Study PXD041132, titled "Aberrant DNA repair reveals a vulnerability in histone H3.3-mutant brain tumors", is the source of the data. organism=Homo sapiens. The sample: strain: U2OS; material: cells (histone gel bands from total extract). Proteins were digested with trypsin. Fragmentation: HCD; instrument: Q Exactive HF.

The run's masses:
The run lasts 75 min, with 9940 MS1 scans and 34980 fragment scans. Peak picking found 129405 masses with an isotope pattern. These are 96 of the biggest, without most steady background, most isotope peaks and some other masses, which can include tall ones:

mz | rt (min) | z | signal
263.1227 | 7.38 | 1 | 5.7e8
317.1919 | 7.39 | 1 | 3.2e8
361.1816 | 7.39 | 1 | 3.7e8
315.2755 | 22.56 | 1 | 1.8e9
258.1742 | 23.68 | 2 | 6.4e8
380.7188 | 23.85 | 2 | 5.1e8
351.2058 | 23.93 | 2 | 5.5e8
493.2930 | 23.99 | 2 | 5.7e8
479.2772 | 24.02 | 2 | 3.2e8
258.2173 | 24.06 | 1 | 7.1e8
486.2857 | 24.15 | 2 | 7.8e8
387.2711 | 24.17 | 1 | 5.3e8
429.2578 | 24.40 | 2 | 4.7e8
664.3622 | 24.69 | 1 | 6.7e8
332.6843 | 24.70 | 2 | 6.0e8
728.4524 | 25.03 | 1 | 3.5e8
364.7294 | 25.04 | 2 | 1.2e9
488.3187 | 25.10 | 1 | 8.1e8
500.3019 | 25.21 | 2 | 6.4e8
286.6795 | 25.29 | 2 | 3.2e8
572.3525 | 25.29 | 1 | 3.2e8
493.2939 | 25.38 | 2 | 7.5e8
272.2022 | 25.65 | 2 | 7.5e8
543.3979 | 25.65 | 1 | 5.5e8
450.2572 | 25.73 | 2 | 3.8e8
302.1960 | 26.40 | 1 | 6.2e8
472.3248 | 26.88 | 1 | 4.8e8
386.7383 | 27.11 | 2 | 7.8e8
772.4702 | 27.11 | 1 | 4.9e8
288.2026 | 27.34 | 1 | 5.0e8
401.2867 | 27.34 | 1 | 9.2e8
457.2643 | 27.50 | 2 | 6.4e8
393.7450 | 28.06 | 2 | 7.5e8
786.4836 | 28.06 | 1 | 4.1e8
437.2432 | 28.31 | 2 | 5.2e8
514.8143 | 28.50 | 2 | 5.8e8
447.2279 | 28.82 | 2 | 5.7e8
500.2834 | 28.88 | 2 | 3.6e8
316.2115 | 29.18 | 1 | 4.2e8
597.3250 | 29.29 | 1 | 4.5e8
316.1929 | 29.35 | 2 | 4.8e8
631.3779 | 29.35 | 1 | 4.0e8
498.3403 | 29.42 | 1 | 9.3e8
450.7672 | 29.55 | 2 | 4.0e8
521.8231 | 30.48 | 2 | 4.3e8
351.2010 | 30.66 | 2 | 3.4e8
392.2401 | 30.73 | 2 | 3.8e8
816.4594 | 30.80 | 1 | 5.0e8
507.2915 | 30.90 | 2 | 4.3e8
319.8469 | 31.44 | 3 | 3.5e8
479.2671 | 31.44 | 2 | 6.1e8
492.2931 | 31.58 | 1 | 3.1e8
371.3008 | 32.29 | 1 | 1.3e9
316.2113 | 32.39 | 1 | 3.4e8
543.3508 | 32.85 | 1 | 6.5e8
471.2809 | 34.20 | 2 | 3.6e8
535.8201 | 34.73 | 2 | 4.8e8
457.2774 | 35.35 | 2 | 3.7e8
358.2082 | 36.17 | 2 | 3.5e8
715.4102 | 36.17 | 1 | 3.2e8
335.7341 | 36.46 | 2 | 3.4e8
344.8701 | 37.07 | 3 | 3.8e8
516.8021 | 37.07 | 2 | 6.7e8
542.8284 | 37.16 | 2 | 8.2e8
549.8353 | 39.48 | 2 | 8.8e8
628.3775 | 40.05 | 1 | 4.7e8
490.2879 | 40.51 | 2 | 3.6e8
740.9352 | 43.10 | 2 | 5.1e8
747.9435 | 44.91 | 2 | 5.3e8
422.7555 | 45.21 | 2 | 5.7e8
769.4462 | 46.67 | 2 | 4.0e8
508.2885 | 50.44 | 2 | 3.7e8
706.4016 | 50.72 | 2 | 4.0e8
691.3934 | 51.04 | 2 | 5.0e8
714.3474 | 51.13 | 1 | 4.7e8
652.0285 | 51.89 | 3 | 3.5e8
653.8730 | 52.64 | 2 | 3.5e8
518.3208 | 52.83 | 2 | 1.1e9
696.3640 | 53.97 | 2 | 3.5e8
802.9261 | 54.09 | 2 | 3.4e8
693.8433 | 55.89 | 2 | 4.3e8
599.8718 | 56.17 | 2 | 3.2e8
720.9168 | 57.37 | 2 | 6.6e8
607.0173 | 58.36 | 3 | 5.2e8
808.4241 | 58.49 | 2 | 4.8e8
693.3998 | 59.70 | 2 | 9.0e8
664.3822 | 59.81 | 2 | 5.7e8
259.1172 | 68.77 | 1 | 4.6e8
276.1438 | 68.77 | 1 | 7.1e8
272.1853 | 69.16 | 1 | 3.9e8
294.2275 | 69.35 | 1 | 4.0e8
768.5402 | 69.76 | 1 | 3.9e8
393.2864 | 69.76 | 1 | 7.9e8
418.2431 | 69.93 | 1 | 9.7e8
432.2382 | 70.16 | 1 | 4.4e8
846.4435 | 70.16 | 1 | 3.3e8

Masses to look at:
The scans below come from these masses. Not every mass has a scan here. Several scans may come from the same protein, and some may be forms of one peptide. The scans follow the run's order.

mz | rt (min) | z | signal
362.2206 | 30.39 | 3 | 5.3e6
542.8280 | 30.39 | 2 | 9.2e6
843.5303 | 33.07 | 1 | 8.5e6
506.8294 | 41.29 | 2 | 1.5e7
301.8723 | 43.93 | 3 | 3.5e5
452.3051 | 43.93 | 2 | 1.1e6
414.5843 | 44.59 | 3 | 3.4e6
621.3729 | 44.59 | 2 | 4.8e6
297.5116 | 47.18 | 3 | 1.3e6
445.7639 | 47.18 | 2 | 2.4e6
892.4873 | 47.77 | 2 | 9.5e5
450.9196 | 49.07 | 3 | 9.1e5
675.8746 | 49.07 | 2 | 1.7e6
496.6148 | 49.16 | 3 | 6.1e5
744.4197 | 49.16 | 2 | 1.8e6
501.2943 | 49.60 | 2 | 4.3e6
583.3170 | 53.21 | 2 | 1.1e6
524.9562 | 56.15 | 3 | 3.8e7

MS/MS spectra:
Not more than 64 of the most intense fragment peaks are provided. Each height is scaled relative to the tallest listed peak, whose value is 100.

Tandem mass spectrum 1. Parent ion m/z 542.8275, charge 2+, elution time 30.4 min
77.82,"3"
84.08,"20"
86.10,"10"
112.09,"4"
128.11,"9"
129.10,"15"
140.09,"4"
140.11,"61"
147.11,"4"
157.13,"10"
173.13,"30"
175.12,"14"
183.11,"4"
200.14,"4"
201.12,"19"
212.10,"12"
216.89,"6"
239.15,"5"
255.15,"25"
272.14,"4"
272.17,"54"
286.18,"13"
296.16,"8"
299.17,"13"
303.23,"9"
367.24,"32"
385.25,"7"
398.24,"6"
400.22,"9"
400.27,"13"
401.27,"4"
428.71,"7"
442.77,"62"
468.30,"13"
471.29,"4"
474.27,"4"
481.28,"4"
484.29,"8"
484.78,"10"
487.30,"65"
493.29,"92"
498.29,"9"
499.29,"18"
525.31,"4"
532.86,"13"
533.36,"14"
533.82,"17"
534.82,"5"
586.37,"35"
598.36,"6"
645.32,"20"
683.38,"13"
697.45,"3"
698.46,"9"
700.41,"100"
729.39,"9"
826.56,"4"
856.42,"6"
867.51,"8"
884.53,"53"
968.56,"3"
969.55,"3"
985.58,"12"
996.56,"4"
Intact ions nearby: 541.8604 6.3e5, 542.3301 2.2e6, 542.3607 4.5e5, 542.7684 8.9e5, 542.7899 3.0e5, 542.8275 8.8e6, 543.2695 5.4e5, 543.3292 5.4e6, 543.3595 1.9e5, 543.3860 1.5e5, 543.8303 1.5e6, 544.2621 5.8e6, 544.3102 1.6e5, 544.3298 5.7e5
Peptide candidates:
1) VTK[+56.0262]NVSKPR (90%)
Peaks accounted for:
mz,ion
700.41,y6
493.29,y8++
487.30,y4
442.77,y7++
272.17,y2
884.53,y7
586.37,y5
367.24,b3-H2O
173.13,a2
255.15,y2-NH3
84.08,imm(K-NH3)
201.12,b2
499.29,b4
533.82,parent-H2O++
175.12,y1
299.17,internal K[+56.0262]N
400.27,y3
286.18,internal TK[+56.0262]
683.38,y6-NH3
985.58,y8
484.78,y8-NH3++
400.22,internal TK[+56.0262]N
867.51,y7-NH3
484.29,y8-H2O++
385.25,b3
598.36,b5
398.24,b7-H2O++
112.09,imm(R-NH3)
183.11,b2-H2O
481.28,b4-H2O
968.56,y8-NH3

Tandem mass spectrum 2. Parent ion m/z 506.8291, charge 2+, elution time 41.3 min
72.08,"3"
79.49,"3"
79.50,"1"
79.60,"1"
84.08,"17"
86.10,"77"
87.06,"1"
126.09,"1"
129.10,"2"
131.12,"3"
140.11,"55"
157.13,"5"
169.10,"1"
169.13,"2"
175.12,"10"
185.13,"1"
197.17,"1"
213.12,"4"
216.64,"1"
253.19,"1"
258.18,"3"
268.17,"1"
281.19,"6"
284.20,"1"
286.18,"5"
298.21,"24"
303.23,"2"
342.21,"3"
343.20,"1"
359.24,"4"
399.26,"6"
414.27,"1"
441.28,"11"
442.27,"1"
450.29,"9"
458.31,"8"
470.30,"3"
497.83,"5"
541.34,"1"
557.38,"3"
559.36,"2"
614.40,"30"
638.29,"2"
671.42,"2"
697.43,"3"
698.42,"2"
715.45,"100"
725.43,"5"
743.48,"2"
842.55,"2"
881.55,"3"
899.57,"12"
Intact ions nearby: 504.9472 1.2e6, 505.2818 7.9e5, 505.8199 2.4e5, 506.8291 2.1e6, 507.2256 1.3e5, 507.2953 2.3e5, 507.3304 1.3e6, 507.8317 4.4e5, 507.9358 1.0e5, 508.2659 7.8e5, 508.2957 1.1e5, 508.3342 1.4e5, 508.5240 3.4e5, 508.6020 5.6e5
Peptide candidates:
1) IK[+56.0262]TGVVK[+56.0262]R (90%)
Peaks accounted for:
mz,ion
715.45,y6
86.10,imm(L/I)
614.40,y5
298.21,b2
899.57,y7
441.28,y3-NH3
175.12,y1
450.29,y7++
458.31,y3
281.19,b2-NH3
399.26,b3
286.18,internal K[+56.0262]T
497.83,parent-H2O++
359.24,y2
697.43,y6-H2O
557.38,y4
72.08,imm(V)
881.55,y7-H2O
258.18,internal K[+56.0262]T-CO
342.21,y2-NH3
698.42,y6-NH3
284.20,internal VK[+56.0262]
268.17,internal K[+56.0262]T-H2O

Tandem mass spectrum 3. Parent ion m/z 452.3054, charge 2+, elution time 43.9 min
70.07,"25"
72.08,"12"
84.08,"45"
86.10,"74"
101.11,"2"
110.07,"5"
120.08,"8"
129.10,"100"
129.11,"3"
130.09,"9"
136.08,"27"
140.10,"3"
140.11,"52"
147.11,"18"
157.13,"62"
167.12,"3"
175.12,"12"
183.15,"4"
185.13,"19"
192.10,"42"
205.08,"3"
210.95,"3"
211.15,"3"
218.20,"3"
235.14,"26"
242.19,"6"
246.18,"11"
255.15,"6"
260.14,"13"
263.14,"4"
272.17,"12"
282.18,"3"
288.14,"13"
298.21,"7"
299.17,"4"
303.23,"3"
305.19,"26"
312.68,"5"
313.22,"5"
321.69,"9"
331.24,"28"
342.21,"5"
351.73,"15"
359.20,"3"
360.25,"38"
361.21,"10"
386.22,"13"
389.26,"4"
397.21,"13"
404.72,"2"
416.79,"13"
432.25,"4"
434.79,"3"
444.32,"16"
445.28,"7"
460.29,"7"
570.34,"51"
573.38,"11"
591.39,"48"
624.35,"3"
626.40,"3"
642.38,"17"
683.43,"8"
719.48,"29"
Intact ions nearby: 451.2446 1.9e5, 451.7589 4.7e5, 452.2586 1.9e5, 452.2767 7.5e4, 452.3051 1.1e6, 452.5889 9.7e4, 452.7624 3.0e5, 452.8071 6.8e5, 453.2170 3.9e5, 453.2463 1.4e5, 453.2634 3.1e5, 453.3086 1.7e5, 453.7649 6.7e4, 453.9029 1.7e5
Peptide candidates:
1) ALKFIK[+56.0262]K (90%)
Peaks accounted for:
mz,ion
129.10,y1-H2O
86.10,imm(L/I)
157.13,a2
591.39,y4
84.08,imm(K-NH3)
360.25,y5++
719.48,y5
331.24,y2
185.13,b2
147.11,y1
444.32,y3
351.73,y5-NH3++
416.79,y6++
573.38,b5
130.09,y1-NH3
120.08,imm(F)
460.29,b4
313.22,b3
389.26,internal LKF
167.12,b2-H2O
101.11,imm(K)

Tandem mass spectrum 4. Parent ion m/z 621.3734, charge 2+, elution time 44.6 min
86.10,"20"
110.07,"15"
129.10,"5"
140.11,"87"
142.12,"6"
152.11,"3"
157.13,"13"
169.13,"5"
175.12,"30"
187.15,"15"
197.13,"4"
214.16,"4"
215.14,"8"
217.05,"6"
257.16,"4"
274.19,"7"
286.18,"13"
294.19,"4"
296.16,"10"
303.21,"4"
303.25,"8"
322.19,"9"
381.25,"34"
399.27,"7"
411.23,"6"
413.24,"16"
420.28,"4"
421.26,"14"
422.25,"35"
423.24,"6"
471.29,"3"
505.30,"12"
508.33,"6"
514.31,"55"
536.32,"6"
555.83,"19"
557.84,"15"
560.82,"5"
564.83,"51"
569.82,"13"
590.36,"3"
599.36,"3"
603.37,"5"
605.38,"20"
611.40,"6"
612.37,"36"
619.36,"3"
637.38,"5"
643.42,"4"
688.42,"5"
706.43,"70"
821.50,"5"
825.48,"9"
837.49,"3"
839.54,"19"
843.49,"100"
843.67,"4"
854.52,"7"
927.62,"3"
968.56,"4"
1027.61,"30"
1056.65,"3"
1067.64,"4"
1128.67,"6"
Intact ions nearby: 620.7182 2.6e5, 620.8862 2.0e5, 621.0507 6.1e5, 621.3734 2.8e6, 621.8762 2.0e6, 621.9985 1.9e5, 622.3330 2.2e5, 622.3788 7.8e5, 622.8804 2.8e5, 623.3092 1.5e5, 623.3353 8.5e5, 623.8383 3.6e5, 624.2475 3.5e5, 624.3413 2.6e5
Peptide candidates:
1) LTK[+56.0262]HTK[+56.0262]FVR (90%)
Peaks accounted for:
mz,ion
843.49,y6
706.43,y5
514.31,y7++
564.83,y8++
612.37,parent-H2O++
422.25,y6++
381.25,b3-H2O
1027.61,y7
175.12,y1
605.38,y4
86.10,imm(L/I)
555.83,y8-H2O++
413.24,y6-H2O++
187.15,a2
110.07,imm(H)
421.26,y3
286.18,internal TK[+56.0262]
505.30,y7-H2O++
322.19,internal K[+56.0262]H
825.48,y6-H2O
215.14,b2
274.19,y2
399.27,b3
508.33,a4
1128.67,y8
536.32,b4
688.42,y5-H2O
821.50,b6
257.16,y2-NH3
294.19,internal K[+56.0262]H-CO
1067.64,b8
968.56,b7
197.13,b2-H2O
619.36,b5-H2O

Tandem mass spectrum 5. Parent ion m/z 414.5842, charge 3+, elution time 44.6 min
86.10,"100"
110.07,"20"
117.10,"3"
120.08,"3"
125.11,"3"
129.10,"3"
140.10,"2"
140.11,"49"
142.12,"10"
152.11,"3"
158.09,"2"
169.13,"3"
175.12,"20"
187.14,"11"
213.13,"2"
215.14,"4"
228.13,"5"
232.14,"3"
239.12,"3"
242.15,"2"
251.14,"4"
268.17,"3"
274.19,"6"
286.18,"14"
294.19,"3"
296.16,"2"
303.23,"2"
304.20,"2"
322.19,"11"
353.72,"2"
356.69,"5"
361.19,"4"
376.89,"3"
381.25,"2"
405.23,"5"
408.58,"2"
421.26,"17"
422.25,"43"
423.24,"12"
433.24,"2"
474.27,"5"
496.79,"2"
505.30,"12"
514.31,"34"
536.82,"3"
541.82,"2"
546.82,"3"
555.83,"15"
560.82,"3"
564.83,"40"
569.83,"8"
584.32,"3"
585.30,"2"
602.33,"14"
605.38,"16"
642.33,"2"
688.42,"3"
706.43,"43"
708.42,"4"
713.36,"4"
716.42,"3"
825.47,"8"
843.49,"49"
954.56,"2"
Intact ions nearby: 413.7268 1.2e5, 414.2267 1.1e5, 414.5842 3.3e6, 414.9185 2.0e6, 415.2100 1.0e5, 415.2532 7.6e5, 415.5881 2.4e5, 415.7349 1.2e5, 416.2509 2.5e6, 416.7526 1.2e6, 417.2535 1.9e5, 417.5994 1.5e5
Same neutral mass as scan 4, in a different charge state and at about the same time. Recurring here: scan 4's y2, y3, y4, y5, y6, y6++, y7++ and y8++.
Peptide candidates:
1) LTK[+56.0262]HTK[+56.0262]FVR (90%)
Peaks accounted for:
mz,ion
86.10,imm(L/I)
843.49,y6
706.43,y5
422.25,y6++
564.83,y8++
514.31,y7++
175.12,y1
110.07,imm(H)
421.26,y3
605.38,y4
555.83,y8-H2O++
286.18,internal TK[+56.0262]
505.30,y7-H2O++
423.24,internal TK[+56.0262]H
322.19,internal K[+56.0262]H
187.14,a2
825.47,y6-H2O
274.19,y2
405.23,internal TK[+56.0262]H-H2O
215.14,b2
688.42,y5-H2O
376.89,y8+++
294.19,internal K[+56.0262]H-CO
120.08,imm(F)
268.17,internal TK[+56.0262]-H2O
239.12,internal HT
353.72,y5++
381.25,b3-H2O
408.58,parent-H2O+++
158.09,y1-NH3

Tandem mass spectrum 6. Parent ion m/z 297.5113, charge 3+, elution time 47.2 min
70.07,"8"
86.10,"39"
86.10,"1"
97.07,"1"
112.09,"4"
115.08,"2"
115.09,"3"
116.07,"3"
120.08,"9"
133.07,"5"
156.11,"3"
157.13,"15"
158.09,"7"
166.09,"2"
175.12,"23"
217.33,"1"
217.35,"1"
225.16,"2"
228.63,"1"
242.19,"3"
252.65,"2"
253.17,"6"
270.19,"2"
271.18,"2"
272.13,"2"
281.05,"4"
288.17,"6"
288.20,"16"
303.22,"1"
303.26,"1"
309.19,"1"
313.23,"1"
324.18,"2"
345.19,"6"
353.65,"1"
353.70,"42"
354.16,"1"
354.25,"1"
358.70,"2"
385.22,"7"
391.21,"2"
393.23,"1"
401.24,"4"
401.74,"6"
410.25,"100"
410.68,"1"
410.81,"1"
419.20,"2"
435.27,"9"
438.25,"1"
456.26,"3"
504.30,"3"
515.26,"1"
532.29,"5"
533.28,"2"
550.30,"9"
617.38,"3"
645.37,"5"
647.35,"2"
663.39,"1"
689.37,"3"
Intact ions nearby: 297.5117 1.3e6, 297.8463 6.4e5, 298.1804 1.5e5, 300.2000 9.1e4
Peptide candidates:
1) ALRDFLR (99%)
Peaks accounted for:
mz,ion
410.25,y6++
353.70,y5++
86.10,imm(L/I)
175.12,y1
288.20,y2
157.13,a2
550.30,y4
435.27,y3
120.08,imm(F)
385.22,internal LRD
158.09,y1-NH3
401.74,y6-NH3++
345.19,y5-NH3++
532.29,y4-H2O
401.24,y6-H2O++
112.09,imm(R-NH3)
456.26,b4
689.37,y5-NH3
272.13,internal RD
271.18,y2-NH3
270.19,y2-H2O
419.20,internal RDF
438.25,b4-H2O
313.23,a3
228.63,b4++

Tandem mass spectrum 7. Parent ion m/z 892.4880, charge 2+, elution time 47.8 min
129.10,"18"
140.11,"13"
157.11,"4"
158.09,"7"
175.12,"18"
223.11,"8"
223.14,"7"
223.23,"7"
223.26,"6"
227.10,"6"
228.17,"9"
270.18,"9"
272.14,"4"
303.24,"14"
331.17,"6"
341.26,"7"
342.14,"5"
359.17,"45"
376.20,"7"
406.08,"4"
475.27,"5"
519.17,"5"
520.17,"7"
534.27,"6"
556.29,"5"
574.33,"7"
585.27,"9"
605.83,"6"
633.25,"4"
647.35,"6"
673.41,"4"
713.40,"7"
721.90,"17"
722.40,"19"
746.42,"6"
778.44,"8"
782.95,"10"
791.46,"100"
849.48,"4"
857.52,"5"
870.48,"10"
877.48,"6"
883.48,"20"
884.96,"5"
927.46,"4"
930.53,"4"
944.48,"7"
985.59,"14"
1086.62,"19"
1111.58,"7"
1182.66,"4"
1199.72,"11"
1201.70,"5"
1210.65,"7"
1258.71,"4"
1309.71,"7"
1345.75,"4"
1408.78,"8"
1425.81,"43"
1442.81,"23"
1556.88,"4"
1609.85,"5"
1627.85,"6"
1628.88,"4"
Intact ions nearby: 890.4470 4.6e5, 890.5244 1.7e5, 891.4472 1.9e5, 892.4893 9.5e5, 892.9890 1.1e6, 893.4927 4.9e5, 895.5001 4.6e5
Peptide candidates:
1) SDRPELTGAK[+56.0262]VVVSGGR (90%)
Peaks accounted for:
mz,ion
791.46,y15++
359.17,b3
1425.81,y14
883.48,parent-H2O++
1086.62,y11
175.12,y1
985.59,y10
1199.72,y12
782.95,y15-NH3++
585.27,b5
1408.78,b13
1210.65,b11
713.40,y14++
376.20,y4
158.09,y1-NH3
1309.71,b12
1111.58,b10
574.33,y6
605.83,b11++
331.17,a3
227.10,internal PE
475.27,y5
556.29,b10++
1609.85,b16
857.52,y8
342.14,b3-NH3
272.14,y3-NH3
1182.66,a11
673.41,y7
157.11,y1-H2O
927.46,b9

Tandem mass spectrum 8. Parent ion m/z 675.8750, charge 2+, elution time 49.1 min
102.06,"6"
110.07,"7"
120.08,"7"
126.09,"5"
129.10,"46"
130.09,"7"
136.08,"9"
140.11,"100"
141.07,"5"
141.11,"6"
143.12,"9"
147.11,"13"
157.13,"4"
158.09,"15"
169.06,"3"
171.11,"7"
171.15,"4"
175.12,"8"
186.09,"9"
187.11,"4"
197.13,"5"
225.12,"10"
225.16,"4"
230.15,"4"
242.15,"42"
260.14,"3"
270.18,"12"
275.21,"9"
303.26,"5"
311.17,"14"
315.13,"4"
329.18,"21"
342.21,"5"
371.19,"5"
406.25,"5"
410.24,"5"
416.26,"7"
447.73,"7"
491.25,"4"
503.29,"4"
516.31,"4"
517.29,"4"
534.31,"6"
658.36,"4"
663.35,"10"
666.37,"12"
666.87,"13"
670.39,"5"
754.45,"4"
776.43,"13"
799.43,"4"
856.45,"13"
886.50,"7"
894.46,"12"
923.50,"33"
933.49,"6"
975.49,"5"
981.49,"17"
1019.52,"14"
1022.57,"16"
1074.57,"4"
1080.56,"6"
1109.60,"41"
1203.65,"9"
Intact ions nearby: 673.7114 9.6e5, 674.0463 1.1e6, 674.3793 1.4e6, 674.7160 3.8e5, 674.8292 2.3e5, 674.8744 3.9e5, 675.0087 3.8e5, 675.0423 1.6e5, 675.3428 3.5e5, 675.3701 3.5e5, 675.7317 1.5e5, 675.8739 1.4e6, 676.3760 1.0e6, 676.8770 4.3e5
Peptide candidates:
1) GK[+56.0262]SVFLEQMKK (90%)
Peaks accounted for:
mz,ion
129.10,y1-H2O
242.15,b2
1109.60,y9
923.50,y7
329.18,b3
1022.57,y8
311.17,b3-H2O
666.87,parent-H2O++
776.43,y6
147.11,y1
225.12,b2-NH3
663.35,y5
275.21,y2
130.09,y1-NH3
120.08,imm(F)
534.31,y4
102.06,imm(E)
410.24,b4-H2O
406.25,y3
670.39,b6-H2O
799.43,b7-H2O

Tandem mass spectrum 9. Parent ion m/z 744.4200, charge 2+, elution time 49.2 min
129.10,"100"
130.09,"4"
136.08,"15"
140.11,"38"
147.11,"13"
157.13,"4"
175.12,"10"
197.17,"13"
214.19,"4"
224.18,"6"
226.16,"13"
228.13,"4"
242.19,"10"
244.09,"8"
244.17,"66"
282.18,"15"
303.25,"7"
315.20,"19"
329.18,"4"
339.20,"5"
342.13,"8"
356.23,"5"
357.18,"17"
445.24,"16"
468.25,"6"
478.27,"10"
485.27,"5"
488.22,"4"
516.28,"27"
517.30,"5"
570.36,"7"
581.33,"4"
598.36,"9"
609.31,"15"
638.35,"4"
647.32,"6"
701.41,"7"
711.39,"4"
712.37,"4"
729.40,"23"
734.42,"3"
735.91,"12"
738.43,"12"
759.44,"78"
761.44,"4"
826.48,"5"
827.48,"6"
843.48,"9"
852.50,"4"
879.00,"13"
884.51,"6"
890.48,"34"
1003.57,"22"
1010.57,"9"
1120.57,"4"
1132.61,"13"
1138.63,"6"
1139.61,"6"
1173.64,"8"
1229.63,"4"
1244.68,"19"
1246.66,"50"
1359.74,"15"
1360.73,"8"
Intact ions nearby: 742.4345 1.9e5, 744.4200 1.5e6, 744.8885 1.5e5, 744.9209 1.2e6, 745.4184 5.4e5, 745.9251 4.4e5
Peptide candidates:
1) KINELMPK[+56.0262]YAPK (90%)
Peaks accounted for:
mz,ion
129.10,y1-H2O
759.44,y6
244.17,y2
1246.66,y10
890.48,y7
516.28,internal PK[+56.0262]YA
729.40,b6
1003.57,y8
315.20,y3
1244.68,b10
357.18,internal INE
445.24,internal PK[+56.0262]Y
136.08,imm(Y)
1359.74,y11
282.18,internal PK[+56.0262]
226.16,y2-H2O
1132.61,y9
147.11,y1
735.91,parent-NH3++
242.19,b2
478.27,y4
1010.57,b8
598.36,b5
1173.64,b9
244.09,internal NE
570.36,a5
224.18,b2-H2O
468.25,b4-NH3
485.27,b4
339.20,b3-NH3
356.23,b3
214.19,a2
488.22,internal NELM
711.39,b6-H2O
712.37,b6-NH3
130.09,y1-NH3
228.13,internal IN
1229.63,y10-NH3
581.33,b5-NH3

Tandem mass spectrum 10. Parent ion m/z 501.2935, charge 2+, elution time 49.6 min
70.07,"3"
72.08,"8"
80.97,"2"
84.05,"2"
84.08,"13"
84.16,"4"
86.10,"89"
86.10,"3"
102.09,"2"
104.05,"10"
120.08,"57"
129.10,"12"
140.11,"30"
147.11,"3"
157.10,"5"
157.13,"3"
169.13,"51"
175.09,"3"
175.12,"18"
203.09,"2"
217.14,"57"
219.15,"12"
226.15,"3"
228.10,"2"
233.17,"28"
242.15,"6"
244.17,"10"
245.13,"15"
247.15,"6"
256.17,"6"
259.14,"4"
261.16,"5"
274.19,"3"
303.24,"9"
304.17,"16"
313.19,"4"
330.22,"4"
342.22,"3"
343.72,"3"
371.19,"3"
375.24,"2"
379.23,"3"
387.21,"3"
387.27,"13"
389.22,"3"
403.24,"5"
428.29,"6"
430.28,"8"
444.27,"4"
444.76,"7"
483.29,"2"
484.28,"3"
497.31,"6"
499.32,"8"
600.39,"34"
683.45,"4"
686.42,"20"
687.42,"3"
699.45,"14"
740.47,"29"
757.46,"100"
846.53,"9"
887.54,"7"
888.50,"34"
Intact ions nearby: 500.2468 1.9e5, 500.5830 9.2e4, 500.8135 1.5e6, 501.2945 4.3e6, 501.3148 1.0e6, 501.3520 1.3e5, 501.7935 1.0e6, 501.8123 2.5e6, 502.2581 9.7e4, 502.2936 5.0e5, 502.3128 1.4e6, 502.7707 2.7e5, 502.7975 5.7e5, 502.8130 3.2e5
Peptide candidates:
1) IMAK[+56.0262]DLVR (90%)
Peaks accounted for:
mz,ion
757.46,y6
86.10,imm(L/I)
217.14,a2
888.50,y7
686.42,y5
175.12,y1
245.13,b2
387.27,y3
104.05,imm(M)
72.08,imm(V)
444.76,y7++
256.17,internal AK[+56.0262]
484.28,y4-H2O
343.72,y5++
175.09,internal MA-CO
379.23,y6++
371.19,internal AK[+56.0262]D
274.19,y2
203.09,internal MA

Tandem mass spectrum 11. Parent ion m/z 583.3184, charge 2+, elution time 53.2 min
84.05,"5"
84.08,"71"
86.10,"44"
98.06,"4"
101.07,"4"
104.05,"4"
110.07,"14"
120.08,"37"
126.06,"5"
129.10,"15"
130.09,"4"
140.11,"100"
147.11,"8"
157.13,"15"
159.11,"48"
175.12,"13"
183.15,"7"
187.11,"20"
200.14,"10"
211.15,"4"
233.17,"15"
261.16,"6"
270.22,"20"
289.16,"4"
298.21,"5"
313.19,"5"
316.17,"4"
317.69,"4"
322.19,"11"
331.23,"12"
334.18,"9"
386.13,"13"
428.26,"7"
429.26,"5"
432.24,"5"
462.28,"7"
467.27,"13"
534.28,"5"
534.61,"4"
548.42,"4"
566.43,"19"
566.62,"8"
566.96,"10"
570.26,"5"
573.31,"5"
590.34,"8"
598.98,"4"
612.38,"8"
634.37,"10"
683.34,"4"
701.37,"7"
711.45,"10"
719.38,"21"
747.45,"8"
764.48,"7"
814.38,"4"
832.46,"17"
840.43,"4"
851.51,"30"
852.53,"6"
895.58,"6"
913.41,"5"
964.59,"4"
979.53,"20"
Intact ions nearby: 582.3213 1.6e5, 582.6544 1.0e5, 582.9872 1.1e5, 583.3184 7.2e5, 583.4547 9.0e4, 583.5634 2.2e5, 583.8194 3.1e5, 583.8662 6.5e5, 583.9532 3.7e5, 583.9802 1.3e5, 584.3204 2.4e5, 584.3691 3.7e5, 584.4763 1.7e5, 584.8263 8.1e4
Peptide candidates:
1) SVFLEQMK[+56.0262]K (90%)
Peaks accounted for:
mz,ion
84.08,imm(K-NH3)
159.11,a2
86.10,imm(L/I)
120.08,imm(F)
719.38,y5
979.53,y7
187.11,b2
832.46,y6
129.10,y1-H2O
331.23,y2
334.18,b3
147.11,y1
590.34,y4
701.37,y5-H2O
462.28,y3
573.31,y4-NH3
84.05,imm(E-H2O)
104.05,imm(M)
316.17,b3-H2O
130.09,y1-NH3
101.07,imm(Q)

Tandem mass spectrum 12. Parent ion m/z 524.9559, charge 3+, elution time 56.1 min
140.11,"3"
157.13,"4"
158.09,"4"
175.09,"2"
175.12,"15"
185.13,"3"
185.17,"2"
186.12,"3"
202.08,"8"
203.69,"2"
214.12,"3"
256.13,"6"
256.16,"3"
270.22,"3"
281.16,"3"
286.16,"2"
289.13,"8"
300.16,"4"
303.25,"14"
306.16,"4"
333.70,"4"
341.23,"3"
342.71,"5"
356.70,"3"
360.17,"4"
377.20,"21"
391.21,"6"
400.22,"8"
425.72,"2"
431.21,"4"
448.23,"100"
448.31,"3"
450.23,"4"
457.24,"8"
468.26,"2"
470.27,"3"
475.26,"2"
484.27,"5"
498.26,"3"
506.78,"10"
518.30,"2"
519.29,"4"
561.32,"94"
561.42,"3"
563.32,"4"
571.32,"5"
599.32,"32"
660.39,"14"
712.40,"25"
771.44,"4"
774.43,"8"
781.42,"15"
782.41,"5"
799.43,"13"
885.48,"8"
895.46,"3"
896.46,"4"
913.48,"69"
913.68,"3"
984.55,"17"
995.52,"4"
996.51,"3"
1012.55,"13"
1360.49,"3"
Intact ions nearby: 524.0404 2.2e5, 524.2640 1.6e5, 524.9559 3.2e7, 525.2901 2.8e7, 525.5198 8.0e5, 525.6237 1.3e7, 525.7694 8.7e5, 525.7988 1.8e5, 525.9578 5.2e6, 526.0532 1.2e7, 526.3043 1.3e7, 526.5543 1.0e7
Peptide candidates:
1) [+56.0262]-KREELSNVLAAMR (65%)
2) K[+56.0262]REELSNVLAAMR (25%)
Peaks accounted for (first sequence):
mz,ion
448.23,y4
561.32,y5
913.48,b7
599.32,b4
712.40,b5
377.20,y3
984.55,a8
175.12,y1
781.42,b6-H2O
660.39,y6
1012.55,b8
799.43,b6
506.78,b8++
774.43,y7
289.13,y2-NH3
885.48,a7
457.24,b7++
400.22,b6++
202.08,internal SN
391.21,b6-H2O++
782.41,b6-NH3
571.32,a4
157.13,a1
360.17,y3-NH3
300.16,b4++
431.21,y4-NH3
306.16,y2
896.46,b7-NH3
563.32,b9++
158.09,y1-NH3
519.29,parent-NH3+++
995.52,b8-NH3
186.12,internal NV-CO
185.13,b1
356.70,b5++
895.46,b7-H2O
498.26,b8-NH3++
281.16,y5++
470.27,b3
256.16,internal LAA
214.12,internal NV
341.23,b2

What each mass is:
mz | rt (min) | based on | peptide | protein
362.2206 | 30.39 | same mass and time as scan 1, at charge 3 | VTK[+56.0262]NVSKPR | RPL36
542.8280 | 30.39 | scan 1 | VTK[+56.0262]NVSKPR | RPL36
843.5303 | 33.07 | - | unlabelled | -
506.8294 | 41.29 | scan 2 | IK[+56.0262]TGVVK[+56.0262]R | TBCA
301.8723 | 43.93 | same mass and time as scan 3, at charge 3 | ALKFIK[+56.0262]K | RPL36
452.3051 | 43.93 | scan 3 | ALKFIK[+56.0262]K | RPL36
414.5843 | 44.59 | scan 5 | LTK[+56.0262]HTK[+56.0262]FVR | RPL36
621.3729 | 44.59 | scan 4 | LTK[+56.0262]HTK[+56.0262]FVR | RPL36
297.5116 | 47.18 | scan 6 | ALRDFLR | CBR1 (or a close relative)
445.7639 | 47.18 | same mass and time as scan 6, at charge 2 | ALRDFLR | CBR1 (or a close relative)
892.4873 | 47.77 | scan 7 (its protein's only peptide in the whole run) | SDRPELTGAK[+56.0262]VVVSGGR | ETFA (rests on one peptide)
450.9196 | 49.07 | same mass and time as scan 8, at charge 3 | GK[+56.0262]SVFLEQMKK | BZW1
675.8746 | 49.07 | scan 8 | GK[+56.0262]SVFLEQMKK | BZW1
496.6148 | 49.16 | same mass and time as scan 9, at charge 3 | KINELMPK[+56.0262]YAPK | MANF
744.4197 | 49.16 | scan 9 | KINELMPK[+56.0262]YAPK | MANF
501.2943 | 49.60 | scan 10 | IMAK[+56.0262]DLVR | CHMP2A
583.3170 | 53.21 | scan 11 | SVFLEQMK[+56.0262]K | BZW1
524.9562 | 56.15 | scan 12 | [+56.0262]-KREELSNVLAAMR (site uncertain) | RPL36

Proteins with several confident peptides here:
- Scans 1, 3, 4, 5 and 12: 4 peptides of Large ribosomal subunit protein eL36 (RPL36, Q9Y3U8). These scans cover residues 17-25, 33-41, 69-75 and 86-98 of its 105 residues.
- Scans 8 and 11: 2 peptides of eIF5-mimic protein 2 (BZW1, Q7L1Q6). These scans cover residues 389-399 of its 419 residues.